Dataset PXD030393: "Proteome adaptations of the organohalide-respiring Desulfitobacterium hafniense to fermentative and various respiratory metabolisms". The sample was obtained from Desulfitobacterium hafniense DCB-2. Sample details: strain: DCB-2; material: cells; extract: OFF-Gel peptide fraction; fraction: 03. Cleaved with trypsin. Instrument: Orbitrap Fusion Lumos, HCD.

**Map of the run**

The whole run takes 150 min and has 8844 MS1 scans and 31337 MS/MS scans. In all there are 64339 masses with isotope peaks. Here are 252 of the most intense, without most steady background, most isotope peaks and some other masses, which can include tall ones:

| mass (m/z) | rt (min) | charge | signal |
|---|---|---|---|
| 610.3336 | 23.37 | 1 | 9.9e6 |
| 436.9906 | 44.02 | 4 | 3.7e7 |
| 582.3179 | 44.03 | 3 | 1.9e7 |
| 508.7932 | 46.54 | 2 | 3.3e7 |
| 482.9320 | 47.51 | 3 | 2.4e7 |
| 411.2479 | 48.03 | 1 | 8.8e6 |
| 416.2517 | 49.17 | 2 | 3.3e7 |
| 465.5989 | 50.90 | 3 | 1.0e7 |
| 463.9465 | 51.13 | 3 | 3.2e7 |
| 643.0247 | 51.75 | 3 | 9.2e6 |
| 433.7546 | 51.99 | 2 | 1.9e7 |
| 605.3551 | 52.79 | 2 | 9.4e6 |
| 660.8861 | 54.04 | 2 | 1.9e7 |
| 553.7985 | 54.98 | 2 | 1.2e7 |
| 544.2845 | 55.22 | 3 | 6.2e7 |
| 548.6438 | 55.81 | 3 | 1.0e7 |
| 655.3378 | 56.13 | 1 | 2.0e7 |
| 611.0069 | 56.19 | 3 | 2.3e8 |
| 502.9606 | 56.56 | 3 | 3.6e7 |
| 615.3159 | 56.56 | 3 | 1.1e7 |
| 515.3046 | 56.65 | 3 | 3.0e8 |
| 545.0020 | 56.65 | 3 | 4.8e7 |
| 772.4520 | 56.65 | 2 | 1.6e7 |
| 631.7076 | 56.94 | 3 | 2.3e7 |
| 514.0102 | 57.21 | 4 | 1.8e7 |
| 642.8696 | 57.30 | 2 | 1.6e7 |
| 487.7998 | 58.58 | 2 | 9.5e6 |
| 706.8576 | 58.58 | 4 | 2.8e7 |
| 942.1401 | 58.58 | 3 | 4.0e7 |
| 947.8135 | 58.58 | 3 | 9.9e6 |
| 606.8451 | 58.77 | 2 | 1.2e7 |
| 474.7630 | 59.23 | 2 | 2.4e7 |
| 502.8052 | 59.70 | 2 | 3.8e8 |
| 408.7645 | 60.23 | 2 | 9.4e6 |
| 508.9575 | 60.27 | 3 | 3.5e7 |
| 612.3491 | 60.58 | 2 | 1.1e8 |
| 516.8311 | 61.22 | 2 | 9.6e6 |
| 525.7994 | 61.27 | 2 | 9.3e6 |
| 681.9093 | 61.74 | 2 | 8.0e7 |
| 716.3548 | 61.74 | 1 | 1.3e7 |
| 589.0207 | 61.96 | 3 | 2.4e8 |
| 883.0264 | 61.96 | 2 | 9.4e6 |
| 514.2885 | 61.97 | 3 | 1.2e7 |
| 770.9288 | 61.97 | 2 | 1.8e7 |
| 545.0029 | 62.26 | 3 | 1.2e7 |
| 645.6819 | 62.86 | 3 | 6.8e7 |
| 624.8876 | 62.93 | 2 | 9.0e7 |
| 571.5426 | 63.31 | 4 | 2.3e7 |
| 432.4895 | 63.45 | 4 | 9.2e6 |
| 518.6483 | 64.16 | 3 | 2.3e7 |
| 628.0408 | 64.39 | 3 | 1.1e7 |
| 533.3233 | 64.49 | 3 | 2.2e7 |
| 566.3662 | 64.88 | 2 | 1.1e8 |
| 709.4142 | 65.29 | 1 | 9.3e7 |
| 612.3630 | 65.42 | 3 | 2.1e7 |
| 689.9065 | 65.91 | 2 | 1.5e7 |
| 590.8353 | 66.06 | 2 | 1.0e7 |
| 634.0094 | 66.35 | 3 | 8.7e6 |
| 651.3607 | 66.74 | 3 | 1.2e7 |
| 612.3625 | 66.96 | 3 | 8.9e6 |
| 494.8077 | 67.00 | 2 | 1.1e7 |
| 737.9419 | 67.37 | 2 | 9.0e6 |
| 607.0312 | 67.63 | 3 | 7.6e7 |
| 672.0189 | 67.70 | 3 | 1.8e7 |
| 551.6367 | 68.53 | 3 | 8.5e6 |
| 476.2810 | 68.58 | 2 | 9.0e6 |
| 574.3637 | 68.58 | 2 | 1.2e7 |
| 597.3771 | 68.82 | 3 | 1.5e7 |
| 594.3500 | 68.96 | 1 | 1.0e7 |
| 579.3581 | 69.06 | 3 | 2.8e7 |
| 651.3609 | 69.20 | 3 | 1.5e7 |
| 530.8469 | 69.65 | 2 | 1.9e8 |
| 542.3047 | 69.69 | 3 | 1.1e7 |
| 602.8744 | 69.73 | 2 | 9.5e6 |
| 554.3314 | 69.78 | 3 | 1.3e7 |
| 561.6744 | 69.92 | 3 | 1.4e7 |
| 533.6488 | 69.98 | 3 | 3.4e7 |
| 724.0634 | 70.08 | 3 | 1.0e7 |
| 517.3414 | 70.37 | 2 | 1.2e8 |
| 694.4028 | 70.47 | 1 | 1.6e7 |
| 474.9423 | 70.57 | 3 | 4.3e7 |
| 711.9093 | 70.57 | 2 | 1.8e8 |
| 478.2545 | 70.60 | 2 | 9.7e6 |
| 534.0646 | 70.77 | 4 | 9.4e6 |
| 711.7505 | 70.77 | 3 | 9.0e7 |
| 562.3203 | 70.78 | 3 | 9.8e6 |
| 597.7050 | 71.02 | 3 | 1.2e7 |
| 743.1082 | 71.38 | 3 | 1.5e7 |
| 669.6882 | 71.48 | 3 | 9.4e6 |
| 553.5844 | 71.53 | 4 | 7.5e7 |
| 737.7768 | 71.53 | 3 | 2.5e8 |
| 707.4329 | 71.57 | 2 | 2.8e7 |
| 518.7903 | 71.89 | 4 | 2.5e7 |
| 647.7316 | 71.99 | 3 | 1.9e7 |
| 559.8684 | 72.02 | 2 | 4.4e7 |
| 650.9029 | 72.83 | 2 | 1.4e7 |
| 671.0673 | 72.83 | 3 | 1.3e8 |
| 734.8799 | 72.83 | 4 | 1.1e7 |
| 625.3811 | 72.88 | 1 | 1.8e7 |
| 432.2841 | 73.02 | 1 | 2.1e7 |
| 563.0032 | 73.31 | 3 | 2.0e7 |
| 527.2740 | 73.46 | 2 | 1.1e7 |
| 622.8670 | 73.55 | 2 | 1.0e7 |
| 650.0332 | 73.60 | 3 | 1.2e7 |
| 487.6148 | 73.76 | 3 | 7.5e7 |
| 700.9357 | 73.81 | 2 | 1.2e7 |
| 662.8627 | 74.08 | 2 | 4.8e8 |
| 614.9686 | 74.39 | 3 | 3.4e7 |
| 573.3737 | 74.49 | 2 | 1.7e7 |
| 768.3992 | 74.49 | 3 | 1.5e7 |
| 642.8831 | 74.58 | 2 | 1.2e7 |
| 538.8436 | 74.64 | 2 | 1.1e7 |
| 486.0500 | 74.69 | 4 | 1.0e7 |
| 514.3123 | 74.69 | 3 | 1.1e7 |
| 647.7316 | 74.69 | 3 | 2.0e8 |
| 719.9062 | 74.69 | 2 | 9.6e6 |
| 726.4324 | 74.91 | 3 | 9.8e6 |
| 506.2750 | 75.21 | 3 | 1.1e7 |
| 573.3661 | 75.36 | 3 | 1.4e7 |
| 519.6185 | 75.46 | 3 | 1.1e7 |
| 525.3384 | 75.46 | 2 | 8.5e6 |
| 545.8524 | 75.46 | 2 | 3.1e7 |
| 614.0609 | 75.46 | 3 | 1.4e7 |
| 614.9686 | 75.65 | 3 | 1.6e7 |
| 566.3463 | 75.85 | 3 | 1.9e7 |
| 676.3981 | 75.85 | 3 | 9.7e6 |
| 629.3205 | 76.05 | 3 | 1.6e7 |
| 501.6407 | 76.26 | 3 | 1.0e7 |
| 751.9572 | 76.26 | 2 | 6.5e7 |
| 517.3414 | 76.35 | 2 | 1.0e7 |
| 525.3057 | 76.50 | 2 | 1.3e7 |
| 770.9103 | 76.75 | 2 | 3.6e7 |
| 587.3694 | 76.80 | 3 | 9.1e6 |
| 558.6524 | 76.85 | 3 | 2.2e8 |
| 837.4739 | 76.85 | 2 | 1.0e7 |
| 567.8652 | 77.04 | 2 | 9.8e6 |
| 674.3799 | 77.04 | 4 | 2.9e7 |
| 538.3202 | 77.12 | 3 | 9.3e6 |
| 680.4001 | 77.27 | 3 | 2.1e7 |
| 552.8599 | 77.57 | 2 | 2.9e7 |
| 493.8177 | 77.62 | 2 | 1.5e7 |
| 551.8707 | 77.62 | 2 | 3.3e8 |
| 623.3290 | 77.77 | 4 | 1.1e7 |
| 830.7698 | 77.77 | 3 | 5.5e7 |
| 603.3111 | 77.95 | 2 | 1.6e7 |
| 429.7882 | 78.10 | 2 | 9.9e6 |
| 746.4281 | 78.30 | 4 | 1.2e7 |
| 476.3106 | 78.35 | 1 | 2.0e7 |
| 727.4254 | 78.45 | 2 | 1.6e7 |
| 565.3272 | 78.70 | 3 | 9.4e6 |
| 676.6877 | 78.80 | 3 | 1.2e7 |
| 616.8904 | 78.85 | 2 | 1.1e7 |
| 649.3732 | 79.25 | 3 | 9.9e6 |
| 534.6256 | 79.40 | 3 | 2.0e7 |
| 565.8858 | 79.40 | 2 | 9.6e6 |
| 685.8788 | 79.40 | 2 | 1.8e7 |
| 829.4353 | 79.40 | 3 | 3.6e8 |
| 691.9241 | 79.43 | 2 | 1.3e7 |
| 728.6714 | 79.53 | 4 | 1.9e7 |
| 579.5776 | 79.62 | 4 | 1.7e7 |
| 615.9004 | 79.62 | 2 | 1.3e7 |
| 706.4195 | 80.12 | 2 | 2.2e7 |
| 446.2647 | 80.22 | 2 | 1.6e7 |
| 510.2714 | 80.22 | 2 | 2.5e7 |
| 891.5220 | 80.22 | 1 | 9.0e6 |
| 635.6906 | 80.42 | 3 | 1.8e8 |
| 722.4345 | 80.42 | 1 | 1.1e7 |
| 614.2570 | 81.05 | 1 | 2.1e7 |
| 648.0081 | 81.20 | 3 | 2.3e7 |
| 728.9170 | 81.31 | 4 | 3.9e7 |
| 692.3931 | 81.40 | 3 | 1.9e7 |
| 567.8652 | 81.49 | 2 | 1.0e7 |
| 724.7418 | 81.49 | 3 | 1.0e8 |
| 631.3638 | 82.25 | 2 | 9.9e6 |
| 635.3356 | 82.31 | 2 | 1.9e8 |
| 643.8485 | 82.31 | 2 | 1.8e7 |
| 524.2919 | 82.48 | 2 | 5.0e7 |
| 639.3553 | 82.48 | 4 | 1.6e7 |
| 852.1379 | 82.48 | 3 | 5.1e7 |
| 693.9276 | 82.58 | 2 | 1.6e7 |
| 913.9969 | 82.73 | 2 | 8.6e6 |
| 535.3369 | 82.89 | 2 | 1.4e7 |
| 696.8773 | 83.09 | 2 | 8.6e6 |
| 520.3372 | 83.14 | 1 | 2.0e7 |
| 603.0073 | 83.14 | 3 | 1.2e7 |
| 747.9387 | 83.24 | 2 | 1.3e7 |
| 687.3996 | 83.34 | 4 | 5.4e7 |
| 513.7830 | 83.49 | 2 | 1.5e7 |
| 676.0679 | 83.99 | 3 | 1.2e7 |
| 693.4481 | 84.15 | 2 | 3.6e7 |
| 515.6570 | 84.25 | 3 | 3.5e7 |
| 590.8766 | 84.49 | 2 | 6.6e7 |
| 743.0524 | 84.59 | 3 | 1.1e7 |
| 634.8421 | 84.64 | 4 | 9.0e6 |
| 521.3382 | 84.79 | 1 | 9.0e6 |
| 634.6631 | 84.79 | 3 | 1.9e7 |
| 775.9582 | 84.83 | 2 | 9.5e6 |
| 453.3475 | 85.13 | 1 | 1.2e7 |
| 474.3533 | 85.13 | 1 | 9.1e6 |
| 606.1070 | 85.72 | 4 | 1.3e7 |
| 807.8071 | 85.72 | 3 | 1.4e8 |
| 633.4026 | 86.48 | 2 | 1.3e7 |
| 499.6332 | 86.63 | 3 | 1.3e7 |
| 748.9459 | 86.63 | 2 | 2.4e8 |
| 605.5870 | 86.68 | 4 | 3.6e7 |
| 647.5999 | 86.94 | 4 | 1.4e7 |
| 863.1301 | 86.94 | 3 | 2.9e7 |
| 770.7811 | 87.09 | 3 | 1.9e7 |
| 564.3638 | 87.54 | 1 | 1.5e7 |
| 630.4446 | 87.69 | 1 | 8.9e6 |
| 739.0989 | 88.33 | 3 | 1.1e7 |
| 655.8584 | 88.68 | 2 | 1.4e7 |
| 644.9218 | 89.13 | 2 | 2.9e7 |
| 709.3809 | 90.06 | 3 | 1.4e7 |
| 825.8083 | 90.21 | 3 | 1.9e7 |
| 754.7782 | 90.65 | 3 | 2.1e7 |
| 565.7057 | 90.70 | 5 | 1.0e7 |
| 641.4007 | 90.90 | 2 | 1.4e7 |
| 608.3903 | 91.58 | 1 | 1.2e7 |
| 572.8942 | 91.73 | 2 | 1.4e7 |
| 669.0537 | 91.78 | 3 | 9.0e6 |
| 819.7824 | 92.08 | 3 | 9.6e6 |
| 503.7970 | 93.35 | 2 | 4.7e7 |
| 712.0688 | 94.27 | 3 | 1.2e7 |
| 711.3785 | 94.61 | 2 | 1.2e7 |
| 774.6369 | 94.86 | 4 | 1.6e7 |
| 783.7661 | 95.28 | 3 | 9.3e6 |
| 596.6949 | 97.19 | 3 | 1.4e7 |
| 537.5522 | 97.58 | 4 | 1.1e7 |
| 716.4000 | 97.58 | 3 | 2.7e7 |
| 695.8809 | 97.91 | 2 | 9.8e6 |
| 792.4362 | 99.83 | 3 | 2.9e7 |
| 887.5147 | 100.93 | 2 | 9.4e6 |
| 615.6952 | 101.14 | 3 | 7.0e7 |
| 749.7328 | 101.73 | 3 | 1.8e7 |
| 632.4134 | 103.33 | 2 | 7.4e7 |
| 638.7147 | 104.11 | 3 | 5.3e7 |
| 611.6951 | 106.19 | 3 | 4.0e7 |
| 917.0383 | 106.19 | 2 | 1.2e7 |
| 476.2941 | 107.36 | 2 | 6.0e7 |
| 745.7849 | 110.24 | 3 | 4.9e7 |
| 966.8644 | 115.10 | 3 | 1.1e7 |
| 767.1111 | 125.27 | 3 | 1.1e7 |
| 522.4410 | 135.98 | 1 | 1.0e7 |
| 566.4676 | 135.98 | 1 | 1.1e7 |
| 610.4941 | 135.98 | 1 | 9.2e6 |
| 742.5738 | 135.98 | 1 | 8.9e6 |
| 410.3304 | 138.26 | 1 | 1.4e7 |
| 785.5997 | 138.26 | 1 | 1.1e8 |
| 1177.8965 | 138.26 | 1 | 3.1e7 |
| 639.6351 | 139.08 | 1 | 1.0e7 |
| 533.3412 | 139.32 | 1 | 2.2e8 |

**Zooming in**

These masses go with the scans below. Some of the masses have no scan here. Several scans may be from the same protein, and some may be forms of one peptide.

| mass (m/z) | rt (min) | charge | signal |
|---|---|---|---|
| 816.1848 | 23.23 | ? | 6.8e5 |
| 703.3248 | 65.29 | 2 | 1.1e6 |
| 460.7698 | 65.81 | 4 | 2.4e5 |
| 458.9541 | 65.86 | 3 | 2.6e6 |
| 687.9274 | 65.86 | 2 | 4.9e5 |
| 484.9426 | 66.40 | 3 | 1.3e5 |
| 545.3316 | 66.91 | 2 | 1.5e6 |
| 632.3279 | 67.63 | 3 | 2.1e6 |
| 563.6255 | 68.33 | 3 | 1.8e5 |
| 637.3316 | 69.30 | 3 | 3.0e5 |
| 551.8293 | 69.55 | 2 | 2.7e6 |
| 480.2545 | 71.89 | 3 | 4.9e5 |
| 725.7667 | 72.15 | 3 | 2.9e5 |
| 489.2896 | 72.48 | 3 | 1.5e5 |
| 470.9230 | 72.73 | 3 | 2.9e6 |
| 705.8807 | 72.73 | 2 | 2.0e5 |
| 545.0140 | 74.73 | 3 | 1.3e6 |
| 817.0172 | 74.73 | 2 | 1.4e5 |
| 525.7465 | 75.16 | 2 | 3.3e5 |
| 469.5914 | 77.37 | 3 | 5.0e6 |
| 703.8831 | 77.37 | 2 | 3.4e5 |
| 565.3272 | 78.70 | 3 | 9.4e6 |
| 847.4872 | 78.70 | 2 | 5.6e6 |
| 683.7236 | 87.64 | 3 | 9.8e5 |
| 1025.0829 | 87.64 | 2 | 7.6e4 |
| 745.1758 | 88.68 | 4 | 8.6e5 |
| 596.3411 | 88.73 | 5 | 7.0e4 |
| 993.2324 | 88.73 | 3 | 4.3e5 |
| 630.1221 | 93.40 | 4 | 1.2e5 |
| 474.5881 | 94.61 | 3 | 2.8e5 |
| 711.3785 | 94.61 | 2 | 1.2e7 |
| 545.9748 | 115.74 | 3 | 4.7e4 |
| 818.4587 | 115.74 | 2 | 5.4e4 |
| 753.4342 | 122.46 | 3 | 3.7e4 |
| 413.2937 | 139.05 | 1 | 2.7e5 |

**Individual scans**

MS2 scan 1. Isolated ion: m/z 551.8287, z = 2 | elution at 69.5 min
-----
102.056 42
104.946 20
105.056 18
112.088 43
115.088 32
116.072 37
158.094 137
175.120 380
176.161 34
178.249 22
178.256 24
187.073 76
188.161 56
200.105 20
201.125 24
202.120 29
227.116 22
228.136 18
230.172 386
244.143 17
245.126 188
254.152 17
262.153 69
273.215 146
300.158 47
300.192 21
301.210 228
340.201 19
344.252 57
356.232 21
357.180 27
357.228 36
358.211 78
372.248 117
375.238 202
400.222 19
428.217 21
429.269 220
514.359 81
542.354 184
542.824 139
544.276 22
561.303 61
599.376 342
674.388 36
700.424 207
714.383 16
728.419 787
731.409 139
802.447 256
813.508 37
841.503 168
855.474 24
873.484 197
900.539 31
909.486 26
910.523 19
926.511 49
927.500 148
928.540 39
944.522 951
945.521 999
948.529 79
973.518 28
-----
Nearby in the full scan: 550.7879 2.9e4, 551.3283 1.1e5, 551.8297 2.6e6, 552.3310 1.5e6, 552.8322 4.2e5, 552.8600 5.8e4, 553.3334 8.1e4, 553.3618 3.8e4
Identified fragments:
102.056 imm. E
112.088 imm. R-NH3
158.094 y1-NH3
175.120 y1
187.073 internal-GE
201.125 internal-LS
228.136 internal-GLG
230.172 intact tag
244.143 y2-H2O
245.126 y2-NH3
262.153 y2
273.215 a1
300.158 internal-LGE
301.210 b1
344.252 a2
357.180 internal-GLGE
357.228 y3-H2O
358.211 y3-NH3
372.248 b2
375.238 y3
429.269 b3
514.359 a4
542.354 b4
542.824 p-H2O^2+
544.276 y5-NH3
561.303 y5
599.376 b5
674.388 y6
700.424 a6
714.383 y7-NH3
728.419 b6
731.409 y7
802.447 y8
813.508 a7
841.503 b7
900.539 a8
910.523 b8-H2O
928.540 b8
Candidates:
  [+229.1629]-AAGLGELSR: very high, 99%
Source protein: 3-chloro-4-hydroxyphenylacetate reductive dehalogenase (cprA, P81594)

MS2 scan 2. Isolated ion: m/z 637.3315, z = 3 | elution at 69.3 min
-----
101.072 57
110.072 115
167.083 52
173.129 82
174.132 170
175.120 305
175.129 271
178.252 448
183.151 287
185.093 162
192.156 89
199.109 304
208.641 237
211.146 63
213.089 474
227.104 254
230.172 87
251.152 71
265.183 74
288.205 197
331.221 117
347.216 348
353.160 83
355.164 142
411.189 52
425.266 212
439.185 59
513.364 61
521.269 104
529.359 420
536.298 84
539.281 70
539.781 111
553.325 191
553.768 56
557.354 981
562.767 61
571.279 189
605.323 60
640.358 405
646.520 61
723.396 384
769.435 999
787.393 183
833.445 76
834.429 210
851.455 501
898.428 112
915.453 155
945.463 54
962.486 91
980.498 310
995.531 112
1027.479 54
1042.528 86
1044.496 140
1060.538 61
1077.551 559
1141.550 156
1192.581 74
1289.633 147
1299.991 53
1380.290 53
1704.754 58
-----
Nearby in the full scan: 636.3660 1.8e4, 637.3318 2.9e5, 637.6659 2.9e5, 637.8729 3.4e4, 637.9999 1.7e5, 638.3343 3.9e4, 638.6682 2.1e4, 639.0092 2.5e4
Identified fragments:
101.072 imm. Q
110.072 imm. H
175.120 y1
183.151 internal-IP-CO
185.093 internal-PD-CO
199.109 internal-PE-CO
211.146 internal-IP
213.089 internal-PD
227.104 internal-PE
230.172 intact tag
251.152 internal-HI
288.205 y2
331.221 b1
353.160 internal-SQH
355.164 internal-PEQ
425.266 y3
439.185 internal-PDPE
529.359 a3
536.298 y4-NH3
539.281 y9-CH4SO^2+
553.325 y4
557.354 b3
562.767 y9-NH3^2+
571.279 y9^2+
640.358 y5
723.396 y6-CH4SO
769.435 b5
787.393 y6
851.455 y7-CH4SO
898.428 y7-NH3
915.453 y7
980.498 y8-CH4SO
995.531 b7
1027.479 y8-NH3
1044.496 y8
1077.551 y9-CH4SO
1141.550 y9
1192.581 y10-CH4SO
1289.633 y11-CH4SO
Candidates:
  [+229.1629]-TP[+15.9949]IPDPEQM[+15.9949]SQHIR: moderate, 70%
  anything else: very low, 30%
Source protein: 3-chloro-4-hydroxyphenylacetate reductive dehalogenase (cprA, P81594), if the peptide is right

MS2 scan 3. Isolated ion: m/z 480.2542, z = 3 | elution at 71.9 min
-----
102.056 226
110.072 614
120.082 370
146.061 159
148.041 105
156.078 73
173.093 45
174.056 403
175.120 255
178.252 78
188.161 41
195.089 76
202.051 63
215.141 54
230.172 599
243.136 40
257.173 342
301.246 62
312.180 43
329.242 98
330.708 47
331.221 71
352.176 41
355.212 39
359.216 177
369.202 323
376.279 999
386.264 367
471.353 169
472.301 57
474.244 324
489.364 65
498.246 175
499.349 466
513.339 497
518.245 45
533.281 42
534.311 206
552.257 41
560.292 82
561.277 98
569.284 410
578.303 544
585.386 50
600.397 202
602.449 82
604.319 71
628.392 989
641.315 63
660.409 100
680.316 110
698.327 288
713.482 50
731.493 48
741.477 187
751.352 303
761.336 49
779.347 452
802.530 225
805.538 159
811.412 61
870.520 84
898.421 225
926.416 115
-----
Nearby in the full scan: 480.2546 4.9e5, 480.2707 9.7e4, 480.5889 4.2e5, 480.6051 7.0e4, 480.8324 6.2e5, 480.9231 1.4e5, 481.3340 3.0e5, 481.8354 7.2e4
Identified fragments:
102.056 imm. E
110.072 imm. H
120.082 imm. F
230.172 intact tag
257.173 y2^2+
330.708 y3^2+
331.221 a1
359.216 b1
376.279 y1
474.244 b2
513.339 y2
533.281 a3
561.277 b3
660.409 y3
751.352 a4
761.336 b4-H2O
779.347 b4
898.421 a5
926.416 b5
Candidates:
  [+229.1629]-EDSW[+31.9898]FHK[+229.1629]: high, 90%
Source protein: 3-chloro-4-hydroxyphenylacetate reductive dehalogenase (cprA, P81594)

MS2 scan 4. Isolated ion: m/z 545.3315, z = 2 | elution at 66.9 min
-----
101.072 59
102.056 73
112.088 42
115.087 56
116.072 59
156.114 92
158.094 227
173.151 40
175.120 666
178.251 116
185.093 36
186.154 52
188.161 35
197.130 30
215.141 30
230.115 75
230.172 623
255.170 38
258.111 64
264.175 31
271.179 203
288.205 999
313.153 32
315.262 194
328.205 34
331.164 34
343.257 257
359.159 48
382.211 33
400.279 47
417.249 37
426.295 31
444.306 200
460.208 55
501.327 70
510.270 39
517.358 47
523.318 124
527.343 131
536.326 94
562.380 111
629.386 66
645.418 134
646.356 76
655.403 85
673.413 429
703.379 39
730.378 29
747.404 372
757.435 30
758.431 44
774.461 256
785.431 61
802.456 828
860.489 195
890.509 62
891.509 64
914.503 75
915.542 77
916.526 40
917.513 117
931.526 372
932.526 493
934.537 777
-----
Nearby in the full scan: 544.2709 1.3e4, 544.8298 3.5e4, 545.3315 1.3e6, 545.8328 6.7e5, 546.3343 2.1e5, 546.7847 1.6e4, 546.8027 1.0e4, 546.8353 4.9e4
Identified fragments:
101.072 imm. Q
102.056 imm. E
112.088 imm. R-NH3
158.094 y1-NH3
175.120 y1
230.115 internal-TQ
230.172 intact tag
258.111 internal-QE
271.179 y2-NH3
288.205 y2
313.153 internal-TTQ-H2O
315.262 a1
331.164 internal-TTQ
343.257 b1
359.159 internal-TQE
417.249 y3
426.295 b2-H2O
444.306 b2
460.208 internal-TTQE
517.358 a3
527.343 b3-H2O
536.326 p-H2O^2+
645.418 a4
646.356 y5
655.403 b4-H2O
673.413 b4
730.378 y6-NH3
747.404 y6
774.461 a5
785.431 b5-NH3
802.456 b5
915.542 b6
Candidates:
  [+229.1629]-LTTQELR: moderate, 65%
  anything else: very low, 35%
Source protein: nitrite reductase (cytochrome; ammonia-forming) (Dhaf_4234, B8FUH1), if the peptide is right

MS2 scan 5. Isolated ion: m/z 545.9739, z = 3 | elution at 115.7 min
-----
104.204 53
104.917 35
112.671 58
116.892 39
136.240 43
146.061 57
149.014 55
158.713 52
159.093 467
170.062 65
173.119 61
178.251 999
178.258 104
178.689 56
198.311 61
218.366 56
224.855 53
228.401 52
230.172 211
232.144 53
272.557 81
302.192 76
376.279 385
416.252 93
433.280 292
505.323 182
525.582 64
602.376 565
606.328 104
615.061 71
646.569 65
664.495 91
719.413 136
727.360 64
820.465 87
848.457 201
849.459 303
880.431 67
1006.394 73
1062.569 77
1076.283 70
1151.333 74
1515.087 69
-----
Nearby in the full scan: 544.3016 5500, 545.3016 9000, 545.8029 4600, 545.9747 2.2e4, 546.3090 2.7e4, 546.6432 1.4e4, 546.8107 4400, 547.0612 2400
Identified fragments:
159.093 imm. W
230.172 intact tag
376.279 y1
416.252 b1
505.323 y2
602.376 y3
606.328 b2
719.413 b3
820.465 a4
848.457 b4
Candidates:
  [+229.1629]-WW[+3.9949]LEWPEK[+229.1629]: high, 85%
  anything else: very low, 15%
Source protein: 3-chloro-4-hydroxyphenylacetate reductive dehalogenase (cprA, P81594)

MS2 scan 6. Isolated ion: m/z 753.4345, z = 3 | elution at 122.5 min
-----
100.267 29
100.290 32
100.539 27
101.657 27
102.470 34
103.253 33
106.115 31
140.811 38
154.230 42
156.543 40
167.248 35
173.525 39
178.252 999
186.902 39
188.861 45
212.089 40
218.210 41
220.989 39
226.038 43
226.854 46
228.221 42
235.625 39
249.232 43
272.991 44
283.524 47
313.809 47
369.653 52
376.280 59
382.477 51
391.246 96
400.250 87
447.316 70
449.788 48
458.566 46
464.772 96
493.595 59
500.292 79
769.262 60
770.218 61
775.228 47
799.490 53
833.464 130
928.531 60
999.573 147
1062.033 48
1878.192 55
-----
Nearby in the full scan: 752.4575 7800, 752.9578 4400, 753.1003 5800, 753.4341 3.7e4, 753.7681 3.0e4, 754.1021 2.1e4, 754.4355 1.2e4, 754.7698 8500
Identified fragments:
376.280 y1
447.316 y2
464.772 y7-H2O^2+
500.292 y8-H2O^2+
799.490 b6
833.464 y6
928.531 b7
999.573 b8
Candidates:
  [+229.1629]-VGNVTVEALEAIAEADAK[+229.1629]: high, 90%
Source protein: nitrite reductase (cytochrome; ammonia-forming) (Dhaf_4234, B8FUH1)

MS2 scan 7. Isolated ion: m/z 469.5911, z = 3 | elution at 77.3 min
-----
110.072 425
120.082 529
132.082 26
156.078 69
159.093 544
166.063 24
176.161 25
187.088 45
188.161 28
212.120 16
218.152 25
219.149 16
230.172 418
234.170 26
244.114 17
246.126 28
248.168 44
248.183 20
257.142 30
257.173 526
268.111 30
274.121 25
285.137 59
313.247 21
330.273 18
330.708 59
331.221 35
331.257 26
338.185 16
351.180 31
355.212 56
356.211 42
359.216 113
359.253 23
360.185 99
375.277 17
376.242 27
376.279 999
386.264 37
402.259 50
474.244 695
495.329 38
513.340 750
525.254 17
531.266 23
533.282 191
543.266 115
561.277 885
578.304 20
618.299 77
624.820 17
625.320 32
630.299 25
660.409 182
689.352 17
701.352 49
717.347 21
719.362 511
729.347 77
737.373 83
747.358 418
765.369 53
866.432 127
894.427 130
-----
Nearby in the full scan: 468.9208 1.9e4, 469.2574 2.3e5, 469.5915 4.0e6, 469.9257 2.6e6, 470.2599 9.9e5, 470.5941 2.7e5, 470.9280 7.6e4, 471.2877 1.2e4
Against scan 3, the neutral mass is about 31.99 Da lighter. Shared peaks include that scan's b1, b2, b3, y1, y2, y2^2+, y3 and y3^2+. Moved by the same mass: scan 3's b4 to 747.358, b5 to 894.427.
Identified fragments:
110.072 imm. H
120.082 imm. F
159.093 imm. W
230.172 intact tag
246.126 internal-SW-CO
257.142 internal-FH-CO
257.173 y2^2+
274.121 internal-SW
285.137 internal-FH
330.708 y3^2+
331.221 a1
359.216 b1
359.253 y1-NH3
376.279 y1
474.244 b2
495.329 y2-H2O
513.340 y2
533.282 a3
543.266 b3-H2O
561.277 b3
660.409 y3
719.362 a4
729.347 b4-H2O
747.358 b4
866.432 a5
894.427 b5
Candidates:
  [+229.1629]-EDSWFHK[+229.1629]: very high, 99%
Source protein: 3-chloro-4-hydroxyphenylacetate reductive dehalogenase (cprA, P81594)

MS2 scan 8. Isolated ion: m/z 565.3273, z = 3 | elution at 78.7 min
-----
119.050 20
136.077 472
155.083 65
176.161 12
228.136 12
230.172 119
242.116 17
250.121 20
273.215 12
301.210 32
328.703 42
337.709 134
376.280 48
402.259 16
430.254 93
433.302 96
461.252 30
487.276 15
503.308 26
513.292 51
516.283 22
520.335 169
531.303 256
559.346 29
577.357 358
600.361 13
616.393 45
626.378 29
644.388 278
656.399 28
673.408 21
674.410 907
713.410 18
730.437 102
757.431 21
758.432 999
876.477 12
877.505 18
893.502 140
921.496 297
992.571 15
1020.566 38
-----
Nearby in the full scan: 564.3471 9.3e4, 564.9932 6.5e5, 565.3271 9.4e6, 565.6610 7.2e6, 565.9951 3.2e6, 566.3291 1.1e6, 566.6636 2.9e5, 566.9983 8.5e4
Identified fragments:
136.077 imm. Y
155.083 internal-PG
228.136 internal-LN
230.172 intact tag
242.116 internal-PGS
273.215 a1
301.210 b1
328.703 y5-H2O^2+
337.709 y5^2+
376.280 y1
402.259 a2
430.254 b2
433.302 y2
503.308 a3
513.292 b3-H2O
520.335 y3
531.303 b3
559.346 y4-H2O
577.357 y4
616.393 a4
626.378 b4-H2O
644.388 b4
656.399 y5-H2O
674.410 y5
730.437 a5
758.432 b5
893.502 a6
921.496 b6
992.571 a7
1020.566 b7
Candidates:
  [+229.1629]-AETLNYVPGSGK[+229.1629]: very high, 99%
Source protein: 3-chloro-4-hydroxyphenylacetate reductive dehalogenase (cprA, P81594)

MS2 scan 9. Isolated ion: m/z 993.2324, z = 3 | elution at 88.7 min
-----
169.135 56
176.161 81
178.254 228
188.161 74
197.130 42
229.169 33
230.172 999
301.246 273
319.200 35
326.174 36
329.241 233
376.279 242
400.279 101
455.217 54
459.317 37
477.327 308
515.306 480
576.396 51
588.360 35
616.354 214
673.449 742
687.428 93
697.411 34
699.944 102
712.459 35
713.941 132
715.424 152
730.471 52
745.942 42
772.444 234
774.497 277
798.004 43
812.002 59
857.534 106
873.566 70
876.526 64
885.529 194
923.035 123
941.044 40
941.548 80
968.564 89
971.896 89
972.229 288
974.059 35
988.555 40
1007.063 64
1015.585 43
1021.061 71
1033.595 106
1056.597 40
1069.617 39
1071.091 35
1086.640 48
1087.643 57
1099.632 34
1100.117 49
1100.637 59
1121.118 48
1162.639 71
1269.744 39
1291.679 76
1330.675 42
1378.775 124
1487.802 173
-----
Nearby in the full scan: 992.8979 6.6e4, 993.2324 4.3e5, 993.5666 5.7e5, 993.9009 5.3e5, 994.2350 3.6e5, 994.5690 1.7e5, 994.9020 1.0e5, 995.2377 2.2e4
Identified fragments:
169.135 internal-PV-CO
197.130 internal-PV
230.172 intact tag
301.246 a1
326.174 internal-PVE
329.241 b1
376.279 y1
400.279 b2
455.217 internal-PVEE
459.317 y2-H2O
477.327 y2
515.306 b3
576.396 y3
588.360 a4
616.354 b4
673.449 y4
687.428 a5
697.411 b5-H2O
715.424 b5
745.942 b10^2+
772.444 b6
774.497 y5
857.534 a7
873.566 y6
885.529 b7
923.035 y12^2+
968.564 b8-CH4SO
971.896 p-CH4SO^3+
972.229 p-CH4SO^3+ isotope
1015.585 y7-H2O
1033.595 y7
1069.617 b9-CH4SO
1162.639 y8
1291.679 y9
1487.802 y11
Candidates:
  [+229.1629]-VADTVGLM[+15.9949]TK[+229.1629]PVEEC[+57.0215]VTPVTK[+229.1629]: very high, 99%
Source protein: 3-chloro-4-hydroxyphenylacetate reductive dehalogenase (cprA, P81594)

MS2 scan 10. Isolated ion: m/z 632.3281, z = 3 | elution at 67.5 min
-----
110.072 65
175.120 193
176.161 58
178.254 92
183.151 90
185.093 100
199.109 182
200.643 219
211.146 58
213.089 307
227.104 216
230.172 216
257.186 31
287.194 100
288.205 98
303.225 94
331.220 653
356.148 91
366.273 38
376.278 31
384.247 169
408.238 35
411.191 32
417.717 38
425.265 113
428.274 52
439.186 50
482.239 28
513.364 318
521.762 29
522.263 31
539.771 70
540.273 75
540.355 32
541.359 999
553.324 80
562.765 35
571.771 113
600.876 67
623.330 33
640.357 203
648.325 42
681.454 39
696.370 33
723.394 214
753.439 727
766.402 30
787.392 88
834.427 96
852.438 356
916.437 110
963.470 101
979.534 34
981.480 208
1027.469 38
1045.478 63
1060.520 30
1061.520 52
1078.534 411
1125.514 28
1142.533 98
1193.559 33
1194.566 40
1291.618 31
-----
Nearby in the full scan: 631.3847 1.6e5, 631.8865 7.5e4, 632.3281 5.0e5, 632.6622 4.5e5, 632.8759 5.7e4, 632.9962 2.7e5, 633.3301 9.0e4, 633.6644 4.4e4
Identified fragments:
110.072 imm. H
175.120 y1
183.151 internal-PI-CO
185.093 internal-PD-CO
199.109 internal-PE-CO
211.146 internal-PI
213.089 internal-PD
227.104 internal-PE
230.172 intact tag
288.205 y2
303.225 a1
331.220 b1
356.148 internal-PEQ[+0.9840]
408.238 y3-NH3
425.265 y3
428.274 b2
439.186 internal-PDPE
513.364 a3
539.771 y9-CH4SO^2+
540.273 y9-CH4SO^2+ isotope
541.359 b3
553.324 y4
562.765 y9-H2O^2+
571.771 y9^2+
623.330 y5-NH3
640.357 y5
723.394 y6-CH4SO
753.439 b5
787.392 y6
852.438 y7-CH4SO
916.437 y7
979.534 b7
981.480 y8-CH4SO
1027.469 y8-H2O
1045.478 y8
1078.534 y9-CH4SO
1125.514 y9-NH3
1142.533 y9
1193.559 y10-CH4SO
1194.566 y10-CH4SO isotope
Candidates:
  [+229.1629]-TPIPDPEQ[+0.9840]M[+15.9949]SQHIR: very high, 99%
Source protein: 3-chloro-4-hydroxyphenylacetate reductive dehalogenase (cprA, P81594)

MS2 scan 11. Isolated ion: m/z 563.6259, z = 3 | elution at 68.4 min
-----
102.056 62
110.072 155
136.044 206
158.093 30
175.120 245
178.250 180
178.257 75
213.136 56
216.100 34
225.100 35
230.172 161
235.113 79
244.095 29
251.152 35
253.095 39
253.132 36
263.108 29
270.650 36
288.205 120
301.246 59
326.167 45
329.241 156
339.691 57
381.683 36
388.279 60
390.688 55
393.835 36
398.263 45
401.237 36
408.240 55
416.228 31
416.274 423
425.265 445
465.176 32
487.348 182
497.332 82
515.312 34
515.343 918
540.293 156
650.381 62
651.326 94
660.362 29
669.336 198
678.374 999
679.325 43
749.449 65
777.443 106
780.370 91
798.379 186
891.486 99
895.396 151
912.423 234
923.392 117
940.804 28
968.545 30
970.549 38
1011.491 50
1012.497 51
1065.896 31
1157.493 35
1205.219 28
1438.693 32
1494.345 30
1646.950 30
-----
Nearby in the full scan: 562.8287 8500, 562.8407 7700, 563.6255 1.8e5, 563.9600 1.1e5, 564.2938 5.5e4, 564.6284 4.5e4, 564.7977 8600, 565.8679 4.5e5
Identified fragments:
102.056 imm. E
110.072 imm. H
158.093 y1-NH3
175.120 y1
213.136 y3^2+
216.100 internal-NE-CO
225.100 internal-DH-CO
230.172 intact tag
235.113 internal-VM[+31.9898]-CO
244.095 internal-NE
251.152 internal-HL
253.095 internal-DH
263.108 internal-VM[+31.9898]
270.650 y4^2+
288.205 y2
301.246 a1
326.167 y5-H2O^2+
329.241 b1
388.279 a2
390.688 y6-H2O^2+
398.263 b2-H2O
408.240 y3-NH3
416.274 b2
425.265 y3
487.348 a3
497.332 b3-H2O
515.343 b3
540.293 y4
650.381 a4
651.326 y5-H2O
660.362 b4-H2O
669.336 y5
678.374 b4
749.449 a5
777.443 b5
780.370 y6-H2O
798.379 y6
891.486 b6
895.396 y7-NH3
912.423 y7
1011.491 y8
1012.497 y8 isotope
1157.493 y9-NH3
Candidates:
  [+229.1629]-VSVM[+31.9898]VNEEDHLR: high, 90%
Source protein: Protein-arginine kinase (mcsB, B8G1T2)

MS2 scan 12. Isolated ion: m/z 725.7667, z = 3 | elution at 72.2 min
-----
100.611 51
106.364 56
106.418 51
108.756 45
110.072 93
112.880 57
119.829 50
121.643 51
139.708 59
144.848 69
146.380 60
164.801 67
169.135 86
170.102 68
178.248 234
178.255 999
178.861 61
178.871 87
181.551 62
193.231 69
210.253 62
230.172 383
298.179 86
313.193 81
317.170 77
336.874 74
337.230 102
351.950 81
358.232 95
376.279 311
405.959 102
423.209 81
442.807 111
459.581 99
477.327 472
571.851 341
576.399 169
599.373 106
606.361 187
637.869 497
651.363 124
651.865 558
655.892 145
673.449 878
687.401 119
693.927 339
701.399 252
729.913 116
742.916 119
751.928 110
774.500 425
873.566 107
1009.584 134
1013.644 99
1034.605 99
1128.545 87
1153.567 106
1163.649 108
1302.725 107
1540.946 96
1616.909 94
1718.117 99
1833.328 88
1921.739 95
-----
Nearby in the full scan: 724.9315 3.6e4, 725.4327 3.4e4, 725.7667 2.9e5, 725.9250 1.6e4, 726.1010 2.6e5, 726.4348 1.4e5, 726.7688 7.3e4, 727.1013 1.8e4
Compared with scan 9, the neutral mass is about 802.40 Da lighter. The peaks in common include that scan's y1, y2, y3, y4, y5 and y6.
Identified fragments:
230.172 intact tag
298.179 internal-VTP
337.230 y4^2+
376.279 y1
442.807 b4^2+
477.327 y2
571.851 b6^2+
576.399 y3
651.865 b7^2+
673.449 y4
701.399 b8^2+
742.916 b9-H2O^2+
751.928 b9^2+
774.500 y5
873.566 y6
1013.644 b5
1302.725 b7
Candidates:
  [+229.1629]-TK[+229.1629]PVEEC[+57.0215]VTPVTK[+229.1629]: very high, 99%
Source protein: 3-chloro-4-hydroxyphenylacetate reductive dehalogenase (cprA, P81594)

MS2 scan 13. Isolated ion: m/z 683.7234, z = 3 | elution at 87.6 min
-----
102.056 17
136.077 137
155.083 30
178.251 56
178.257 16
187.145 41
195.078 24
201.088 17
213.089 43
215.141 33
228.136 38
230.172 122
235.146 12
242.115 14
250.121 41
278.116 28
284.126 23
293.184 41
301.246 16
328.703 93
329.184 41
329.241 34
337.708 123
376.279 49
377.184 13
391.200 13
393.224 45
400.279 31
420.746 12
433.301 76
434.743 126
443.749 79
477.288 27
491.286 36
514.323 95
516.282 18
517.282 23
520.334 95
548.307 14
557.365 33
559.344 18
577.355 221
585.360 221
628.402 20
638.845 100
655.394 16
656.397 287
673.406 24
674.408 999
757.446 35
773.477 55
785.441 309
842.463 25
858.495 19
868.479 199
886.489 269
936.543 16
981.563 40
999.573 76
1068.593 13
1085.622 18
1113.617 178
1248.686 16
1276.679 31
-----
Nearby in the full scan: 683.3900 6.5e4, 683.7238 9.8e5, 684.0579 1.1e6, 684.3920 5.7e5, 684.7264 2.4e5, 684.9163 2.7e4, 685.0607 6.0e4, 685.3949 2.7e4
Compared with scan 8, the neutral mass is about 355.19 Da heavier. Recurring here: that scan's y1, y2, y3, y4, y5 and y5^2+. Moved by the same mass: scan 8's b1 to 656.397 (b5 here), b2 to 785.441 (b6 here), b3 to 886.489 (b7 here), b4 to 999.573 (b8 here), b5 to 1113.617 (b9 here).
Identified fragments:
102.056 imm. E
136.077 imm. Y
155.083 internal-PG
187.145 internal-TL-CO
201.088 internal-AE
215.141 internal-TL
228.136 internal-LN
230.172 intact tag
242.115 internal-PGS
250.121 internal-NY-CO
278.116 internal-NY
301.246 a1
328.703 y5-H2O^2+
329.184 internal-TLN
329.241 b1
337.708 y5^2+
376.279 y1
377.184 internal-NYV
391.200 internal-LNY
400.279 b2
433.301 y2
514.323 b3
517.282 y8-NH3^2+
520.334 y3
557.365 a4
559.344 y4-H2O
577.355 y4
585.360 b4
628.402 a5
656.397 b5
674.408 y5
757.446 a6
773.477 y6
785.441 b6
858.495 a7
868.479 b7-H2O
886.489 b7
936.543 y7
981.563 b8-H2O
999.573 b8
1085.622 a9
1113.617 b9
1248.686 a10
1276.679 b10
Candidates:
  [+229.1629]-VANAAETLNYVPGSGK[+229.1629]: very high, 99%
Source protein: 3-chloro-4-hydroxyphenylacetate reductive dehalogenase (cprA, P81594)

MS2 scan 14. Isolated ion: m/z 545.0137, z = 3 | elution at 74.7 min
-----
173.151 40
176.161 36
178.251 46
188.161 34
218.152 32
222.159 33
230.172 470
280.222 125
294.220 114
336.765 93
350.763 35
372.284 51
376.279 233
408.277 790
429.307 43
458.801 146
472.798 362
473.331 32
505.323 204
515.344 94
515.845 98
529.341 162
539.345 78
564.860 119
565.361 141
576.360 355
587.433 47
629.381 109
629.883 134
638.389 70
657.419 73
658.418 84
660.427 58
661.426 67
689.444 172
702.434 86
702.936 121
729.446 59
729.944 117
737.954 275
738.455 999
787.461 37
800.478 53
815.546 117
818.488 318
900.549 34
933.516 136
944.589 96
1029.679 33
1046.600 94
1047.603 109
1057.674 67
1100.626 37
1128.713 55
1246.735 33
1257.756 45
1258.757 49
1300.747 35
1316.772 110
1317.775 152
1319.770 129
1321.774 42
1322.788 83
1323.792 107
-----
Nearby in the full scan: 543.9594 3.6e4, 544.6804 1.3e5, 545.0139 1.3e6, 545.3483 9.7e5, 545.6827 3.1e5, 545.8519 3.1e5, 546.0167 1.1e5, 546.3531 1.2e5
Identified fragments:
230.172 intact tag
294.220 b1^2+
350.763 b2^2+
376.279 y1
408.277 b3^2+
472.798 b4^2+
505.323 y2
529.341 b5^2+
564.860 b6^2+
565.361 b6^2+ isotope
576.360 y3
587.433 b1
629.381 b7^2+
629.883 b7^2+ isotope
689.444 y4
800.478 y5-H2O
815.546 b3
818.488 y5
933.516 y6
944.589 b4
1029.679 a5
1046.600 y7
1047.603 y7 isotope
1057.674 b5
1128.713 b6
1257.756 b7
1258.757 b7 isotope
Candidates:
  [+229.1629]-K[+229.1629]IDELAEK[+229.1629]: very high, 99%
Source protein: Probable cell division protein WhiA (whiA, B8FXW4)

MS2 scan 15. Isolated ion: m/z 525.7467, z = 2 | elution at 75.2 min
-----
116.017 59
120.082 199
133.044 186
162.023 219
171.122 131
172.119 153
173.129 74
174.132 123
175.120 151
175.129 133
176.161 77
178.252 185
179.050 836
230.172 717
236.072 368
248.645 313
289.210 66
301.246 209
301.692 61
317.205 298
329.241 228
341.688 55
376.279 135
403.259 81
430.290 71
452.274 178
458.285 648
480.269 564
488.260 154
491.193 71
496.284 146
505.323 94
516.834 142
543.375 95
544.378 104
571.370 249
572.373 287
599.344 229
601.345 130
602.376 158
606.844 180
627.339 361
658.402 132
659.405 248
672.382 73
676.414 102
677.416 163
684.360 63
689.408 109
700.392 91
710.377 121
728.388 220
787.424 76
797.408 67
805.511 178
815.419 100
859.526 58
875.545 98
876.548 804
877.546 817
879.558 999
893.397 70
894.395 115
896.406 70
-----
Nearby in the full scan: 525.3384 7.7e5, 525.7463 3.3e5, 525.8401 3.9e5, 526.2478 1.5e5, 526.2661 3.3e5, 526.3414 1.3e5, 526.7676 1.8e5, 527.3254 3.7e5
Identified fragments:
120.082 imm. F
133.044 imm. C(cam)
179.050 y1
230.172 intact tag
236.072 y2
289.210 a1
317.205 b1
452.274 a2
480.269 b2
599.344 a3
627.339 b3
700.392 a4
710.377 b4-H2O
728.388 b4
787.424 a5
797.408 b5-H2O
815.419 b5
Candidates:
  [+229.1629]-SYFTSGC[+57.0215]: very high, 99%
Source protein: 3-chloro-4-hydroxyphenylacetate reductive dehalogenase (cprA, P81594)

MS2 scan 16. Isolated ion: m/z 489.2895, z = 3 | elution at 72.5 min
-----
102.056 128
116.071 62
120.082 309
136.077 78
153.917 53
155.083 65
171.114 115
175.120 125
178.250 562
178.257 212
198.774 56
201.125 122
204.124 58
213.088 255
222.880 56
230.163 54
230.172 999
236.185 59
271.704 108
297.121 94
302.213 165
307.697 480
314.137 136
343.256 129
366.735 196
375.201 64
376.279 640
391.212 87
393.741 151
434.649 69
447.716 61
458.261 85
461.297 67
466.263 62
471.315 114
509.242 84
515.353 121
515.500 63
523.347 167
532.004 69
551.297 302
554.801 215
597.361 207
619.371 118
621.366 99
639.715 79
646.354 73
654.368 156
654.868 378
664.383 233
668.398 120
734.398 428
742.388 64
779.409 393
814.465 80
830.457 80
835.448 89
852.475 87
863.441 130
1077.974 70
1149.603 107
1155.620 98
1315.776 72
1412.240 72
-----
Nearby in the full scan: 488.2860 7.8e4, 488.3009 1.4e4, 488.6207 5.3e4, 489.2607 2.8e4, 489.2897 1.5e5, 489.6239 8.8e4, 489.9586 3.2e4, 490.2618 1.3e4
Identified fragments:
102.056 imm. E
120.082 imm. F
230.172 intact tag
302.213 y3^2+
343.256 b1
366.735 y4^2+
376.279 y1
515.353 y2-NH3
619.371 b3
734.398 b4
830.457 y5-NH3
835.448 a5
863.441 b5
Candidates:
  [+229.1629]-LFEDEARK[+229.1629]: high, 95%
Source protein: GMP synthase [glutamine-hydrolyzing] (guaA, B8FNW7)

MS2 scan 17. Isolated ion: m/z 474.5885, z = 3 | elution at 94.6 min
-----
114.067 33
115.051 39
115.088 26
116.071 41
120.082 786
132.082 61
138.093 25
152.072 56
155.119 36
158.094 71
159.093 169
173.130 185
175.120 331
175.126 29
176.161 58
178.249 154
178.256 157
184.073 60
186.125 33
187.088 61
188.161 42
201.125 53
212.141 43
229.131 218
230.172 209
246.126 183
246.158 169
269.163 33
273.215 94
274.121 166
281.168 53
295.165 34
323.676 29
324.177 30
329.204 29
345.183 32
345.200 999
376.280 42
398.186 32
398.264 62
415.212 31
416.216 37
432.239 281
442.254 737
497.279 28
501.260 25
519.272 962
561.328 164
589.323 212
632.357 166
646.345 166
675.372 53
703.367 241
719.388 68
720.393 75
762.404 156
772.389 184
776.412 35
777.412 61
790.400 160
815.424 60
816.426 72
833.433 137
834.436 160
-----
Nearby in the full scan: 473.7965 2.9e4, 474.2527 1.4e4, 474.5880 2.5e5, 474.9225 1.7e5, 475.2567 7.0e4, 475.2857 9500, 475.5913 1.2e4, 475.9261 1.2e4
Identified fragments:
115.051 internal-GG
120.082 imm. F
158.094 y1-NH3
159.093 imm. W
173.130 internal-SI-CO
175.120 y1
201.125 internal-SI
229.131 y2-NH3
230.172 intact tag
246.126 internal-SW-CO
246.158 y2
274.121 internal-SW
345.200 b1
415.212 y3-NH3
432.239 y3
442.254 b2
501.260 y4-H2O
519.272 y4
561.328 a3
589.323 b3
632.357 y5
646.345 b4
675.372 a5
703.367 b5
719.388 y6
762.404 a6
772.389 b6-H2O
776.412 y7
790.400 b6
815.424 y8-H2O
833.433 y8
Candidates:
  [+229.1629]-DPFGGSISWAR: very high, 99%
Source protein: 3-chloro-4-hydroxyphenylacetate reductive dehalogenase (cprA, P81594)

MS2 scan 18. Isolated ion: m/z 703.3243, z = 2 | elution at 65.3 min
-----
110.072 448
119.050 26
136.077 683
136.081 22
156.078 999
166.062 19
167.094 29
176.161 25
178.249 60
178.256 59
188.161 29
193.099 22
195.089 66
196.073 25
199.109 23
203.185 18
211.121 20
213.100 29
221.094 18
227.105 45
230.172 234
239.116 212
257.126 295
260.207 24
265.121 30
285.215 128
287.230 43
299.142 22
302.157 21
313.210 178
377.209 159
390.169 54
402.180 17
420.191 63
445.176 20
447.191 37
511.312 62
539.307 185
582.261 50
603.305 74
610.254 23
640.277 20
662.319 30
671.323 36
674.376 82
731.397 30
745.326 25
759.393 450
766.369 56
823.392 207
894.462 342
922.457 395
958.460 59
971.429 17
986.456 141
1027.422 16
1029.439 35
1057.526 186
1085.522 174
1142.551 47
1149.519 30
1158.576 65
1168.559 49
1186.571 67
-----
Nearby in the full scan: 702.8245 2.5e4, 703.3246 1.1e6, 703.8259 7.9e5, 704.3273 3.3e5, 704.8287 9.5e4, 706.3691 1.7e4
Identified fragments:
110.072 imm. H
136.077 imm. Y
156.078 y1
193.099 internal-YG-CO
199.109 internal-PE-CO
221.094 internal-YG
227.105 internal-PE
230.172 intact tag
239.116 y2-H2O
257.126 y2
265.121 internal-YT
377.209 b1
390.169 internal-PEY
402.180 y3-H2O
420.191 y3
447.191 internal-PEYG
539.307 b3-CH4SO
603.305 b3
610.254 internal-PEYGY
640.277 y5
671.323 p-CH4SO^2+
759.393 b5-CH4SO
766.369 b4
823.392 b5
922.457 b6-CH4SO
958.460 a6
986.456 b6
1029.439 y8
1085.522 b7-CH4SO
1149.519 b7
1186.571 b8-CH4SO
Candidates:
  [+229.1629]-M[+15.9949]PEYGYYTH: very high, 99%
Source protein: 3-chloro-4-hydroxyphenylacetate reductive dehalogenase (cprA, P81594)

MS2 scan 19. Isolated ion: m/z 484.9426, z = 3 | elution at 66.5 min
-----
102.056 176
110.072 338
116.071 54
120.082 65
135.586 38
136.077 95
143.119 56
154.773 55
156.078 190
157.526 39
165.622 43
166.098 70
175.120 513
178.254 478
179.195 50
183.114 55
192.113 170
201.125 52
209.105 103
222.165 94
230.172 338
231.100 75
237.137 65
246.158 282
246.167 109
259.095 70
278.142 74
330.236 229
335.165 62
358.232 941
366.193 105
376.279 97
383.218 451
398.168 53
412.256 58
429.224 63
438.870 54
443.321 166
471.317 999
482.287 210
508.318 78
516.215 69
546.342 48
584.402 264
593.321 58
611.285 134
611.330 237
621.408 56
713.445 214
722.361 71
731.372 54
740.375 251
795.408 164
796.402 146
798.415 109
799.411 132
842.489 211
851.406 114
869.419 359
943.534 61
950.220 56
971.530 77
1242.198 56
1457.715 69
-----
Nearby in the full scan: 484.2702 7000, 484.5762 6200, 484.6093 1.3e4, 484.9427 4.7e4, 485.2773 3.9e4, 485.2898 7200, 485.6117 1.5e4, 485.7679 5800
Identified fragments:
102.056 imm. E
110.072 imm. H
175.120 y1
192.113 y3^2+
209.105 internal-HA
230.172 intact tag
231.100 internal-EQ[+0.9840]-CO
237.137 internal-VH
246.158 y2
259.095 internal-EQ[+0.9840]
330.236 a1
358.232 b1
366.193 y3-NH3
383.218 y3
443.321 a2
471.317 b2
482.287 y4
584.402 b3
593.321 y5-H2O
611.330 y5
713.445 b4
722.361 y6-H2O
740.375 y6
842.489 b5
851.406 y7-H2O
869.419 y7
943.534 a6
971.530 b6
Candidates:
  [+229.1629]-QIIEQ[+0.9840]EVHAR: very high, 99%
Source protein: Protein-arginine kinase (mcsB, B8G1T2)

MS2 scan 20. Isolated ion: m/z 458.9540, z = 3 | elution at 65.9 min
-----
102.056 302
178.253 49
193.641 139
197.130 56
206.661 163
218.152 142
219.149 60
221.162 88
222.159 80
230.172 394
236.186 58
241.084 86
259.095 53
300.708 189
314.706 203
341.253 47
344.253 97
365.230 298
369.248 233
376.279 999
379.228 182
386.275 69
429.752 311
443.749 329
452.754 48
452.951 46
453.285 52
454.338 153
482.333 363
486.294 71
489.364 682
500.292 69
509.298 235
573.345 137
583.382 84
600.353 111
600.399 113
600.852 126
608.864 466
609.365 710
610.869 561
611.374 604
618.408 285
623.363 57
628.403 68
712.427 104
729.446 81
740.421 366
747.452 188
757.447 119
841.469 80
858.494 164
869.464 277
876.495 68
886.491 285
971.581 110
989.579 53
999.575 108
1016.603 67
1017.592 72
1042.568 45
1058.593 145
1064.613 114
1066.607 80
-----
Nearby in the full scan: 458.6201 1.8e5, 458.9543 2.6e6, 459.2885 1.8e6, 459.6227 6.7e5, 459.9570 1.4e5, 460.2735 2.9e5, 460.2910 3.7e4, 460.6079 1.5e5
Identified fragments:
102.056 imm. E
193.641 b1^2+
230.172 intact tag
241.084 internal-EE-H2O
259.095 internal-EE
314.706 b3^2+
376.279 y1
379.228 b4^2+
386.275 b1
443.749 b5^2+
452.951 p-H2O^3+
453.285 p-H2O^3+ isotope
482.333 b2-NH3
489.364 y2
500.292 b6^2+
600.399 y3-H2O
611.374 b3-NH3
618.408 y3
628.403 b3
729.446 y4-H2O
740.421 b4-NH3
747.452 y4
757.447 b4
858.494 a5
869.464 b5-NH3
876.495 y5
886.491 b5
971.581 a6
989.579 y6
999.575 b6
Candidates:
  [+229.1629]-RIEEELK[+229.1629]: very high, 99%
Source protein: PAS modulated sigma54 specific transcriptional regulator, Fis family (Dhaf_2971, B8FYS1)

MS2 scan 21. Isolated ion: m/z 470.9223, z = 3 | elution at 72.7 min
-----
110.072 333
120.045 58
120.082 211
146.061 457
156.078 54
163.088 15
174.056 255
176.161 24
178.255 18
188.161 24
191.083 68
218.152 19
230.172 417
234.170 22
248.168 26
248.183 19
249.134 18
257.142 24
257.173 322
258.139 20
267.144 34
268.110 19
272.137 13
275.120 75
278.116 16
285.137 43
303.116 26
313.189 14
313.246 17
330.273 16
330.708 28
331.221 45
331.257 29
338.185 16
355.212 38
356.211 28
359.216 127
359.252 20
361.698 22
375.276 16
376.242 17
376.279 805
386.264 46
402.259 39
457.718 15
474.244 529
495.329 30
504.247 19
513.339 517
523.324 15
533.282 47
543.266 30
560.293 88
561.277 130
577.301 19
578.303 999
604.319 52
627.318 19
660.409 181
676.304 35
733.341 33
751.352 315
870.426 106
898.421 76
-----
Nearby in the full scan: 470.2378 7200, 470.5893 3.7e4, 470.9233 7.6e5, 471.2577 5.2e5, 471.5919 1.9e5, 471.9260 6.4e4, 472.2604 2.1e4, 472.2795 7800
Relative to scan 7, the neutral mass is about 3.99 Da heavier. Recurring here: that scan's b1, b2, b3, y1, y2, y2^2+, y3 and y3^2+. Shifted by that mass: that scan's b4 to 751.352, b5 to 898.421.
Identified fragments:
110.072 imm. H
120.082 imm. F
230.172 intact tag
257.142 internal-FH-CO
257.173 y2^2+
278.116 internal-SW[+3.9949]
285.137 internal-FH
330.708 y3^2+
331.221 a1
359.216 b1
359.252 y1-NH3
376.279 y1
474.244 b2
495.329 y2-H2O
513.339 y2
533.282 a3
543.266 b3-H2O
561.277 b3
660.409 y3
733.341 b4-H2O
751.352 b4
870.426 a5
898.421 b5
Candidates:
  [+229.1629]-EDSW[+3.9949]FHK[+229.1629]: high, 90%
Source protein: 3-chloro-4-hydroxyphenylacetate reductive dehalogenase (cprA, P81594)

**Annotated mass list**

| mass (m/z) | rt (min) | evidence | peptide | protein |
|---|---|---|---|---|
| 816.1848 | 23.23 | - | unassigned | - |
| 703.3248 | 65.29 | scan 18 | [+229.1629]-M[+15.9949]PEYGYYTH | cprA |
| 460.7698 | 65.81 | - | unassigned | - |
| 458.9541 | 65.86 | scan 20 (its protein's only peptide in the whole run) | [+229.1629]-RIEEELK[+229.1629] | PAS modulated sigma54 specific transcriptional regulator, Fis family (B8FYS1) (rests on one peptide) |
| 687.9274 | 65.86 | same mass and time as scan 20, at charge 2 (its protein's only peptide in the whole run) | [+229.1629]-RIEEELK[+229.1629] | PAS modulated sigma54 specific transcriptional regulator, Fis family (B8FYS1) (rests on one peptide) |
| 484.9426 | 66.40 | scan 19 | [+229.1629]-QIIEQ[+0.9840]EVHAR | mcsB |
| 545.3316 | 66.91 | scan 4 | [+229.1629]-LTTQELR (uncertain) | nitrite reductase (cytochrome; ammonia-forming) (B8FUH1), if the peptide is right |
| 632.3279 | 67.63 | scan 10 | [+229.1629]-TPIPDPEQ[+0.9840]M[+15.9949]SQHIR | cprA |
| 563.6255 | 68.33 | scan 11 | [+229.1629]-VSVM[+31.9898]VNEEDHLR | mcsB |
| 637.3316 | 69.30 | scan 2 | [+229.1629]-TP[+15.9949]IPDPEQM[+15.9949]SQHIR (uncertain) | cprA, if the peptide is right |
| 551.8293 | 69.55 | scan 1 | [+229.1629]-AAGLGELSR | cprA |
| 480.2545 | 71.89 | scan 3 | [+229.1629]-EDSW[+31.9898]FHK[+229.1629] | cprA |
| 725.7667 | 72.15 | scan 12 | [+229.1629]-TK[+229.1629]PVEEC[+57.0215]VTPVTK[+229.1629] | cprA |
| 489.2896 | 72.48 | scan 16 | [+229.1629]-LFEDEARK[+229.1629] | guaA |
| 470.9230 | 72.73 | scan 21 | [+229.1629]-EDSW[+3.9949]FHK[+229.1629] | cprA |
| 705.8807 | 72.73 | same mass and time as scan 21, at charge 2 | [+229.1629]-EDSW[+3.9949]FHK[+229.1629] | cprA |
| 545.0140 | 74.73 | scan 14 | [+229.1629]-K[+229.1629]IDELAEK[+229.1629] | whiA |
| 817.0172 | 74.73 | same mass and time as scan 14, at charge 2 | [+229.1629]-K[+229.1629]IDELAEK[+229.1629] | whiA |
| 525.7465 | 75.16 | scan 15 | [+229.1629]-SYFTSGC[+57.0215] | cprA |
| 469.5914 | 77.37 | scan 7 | [+229.1629]-EDSWFHK[+229.1629] | cprA |
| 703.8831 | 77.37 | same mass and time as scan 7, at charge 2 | [+229.1629]-EDSWFHK[+229.1629] | cprA |
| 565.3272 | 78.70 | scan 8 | [+229.1629]-AETLNYVPGSGK[+229.1629] | cprA |
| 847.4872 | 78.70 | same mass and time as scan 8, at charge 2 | [+229.1629]-AETLNYVPGSGK[+229.1629] | cprA |
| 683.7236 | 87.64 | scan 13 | [+229.1629]-VANAAETLNYVPGSGK[+229.1629] | cprA |
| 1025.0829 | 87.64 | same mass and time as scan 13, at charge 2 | [+229.1629]-VANAAETLNYVPGSGK[+229.1629] | cprA |
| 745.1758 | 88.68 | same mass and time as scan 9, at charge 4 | [+229.1629]-VADTVGLM[+15.9949]TK[+229.1629]PVEEC[+57.0215]VTPVTK[+229.1629] | cprA |
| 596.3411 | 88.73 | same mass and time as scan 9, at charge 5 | [+229.1629]-VADTVGLM[+15.9949]TK[+229.1629]PVEEC[+57.0215]VTPVTK[+229.1629] | cprA |
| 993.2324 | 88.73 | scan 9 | [+229.1629]-VADTVGLM[+15.9949]TK[+229.1629]PVEEC[+57.0215]VTPVTK[+229.1629] | cprA |
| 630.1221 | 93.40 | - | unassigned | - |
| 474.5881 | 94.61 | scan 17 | [+229.1629]-DPFGGSISWAR | cprA |
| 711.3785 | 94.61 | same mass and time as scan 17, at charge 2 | [+229.1629]-DPFGGSISWAR | cprA |
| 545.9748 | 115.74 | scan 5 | [+229.1629]-WW[+3.9949]LEWPEK[+229.1629] | cprA |
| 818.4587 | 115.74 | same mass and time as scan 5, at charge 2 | [+229.1629]-WW[+3.9949]LEWPEK[+229.1629] | cprA |
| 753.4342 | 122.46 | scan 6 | [+229.1629]-VGNVTVEALEAIAEADAK[+229.1629] | nitrite reductase (cytochrome; ammonia-forming) (B8FUH1) |
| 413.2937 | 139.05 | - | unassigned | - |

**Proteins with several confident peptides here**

- Scans 1, 3, 5, 7, 8, 9, 10, 12, 13, 15, 17, 18 and 21: 11 peptides of 3-chloro-4-hydroxyphenylacetate reductive dehalogenase (cprA, P81594). These scans cover residues 39-54, 122-132, 150-163, 179-187, 189-209, 243-249, 283-291, 393-399 and 434-441 of its 445 residues. Scan 2 may belong here too.
- Scans 11 and 19: 2 peptides of Protein-arginine kinase (mcsB, B8G1T2). These scans cover residues 112-123 and 244-253 of its 350 residues.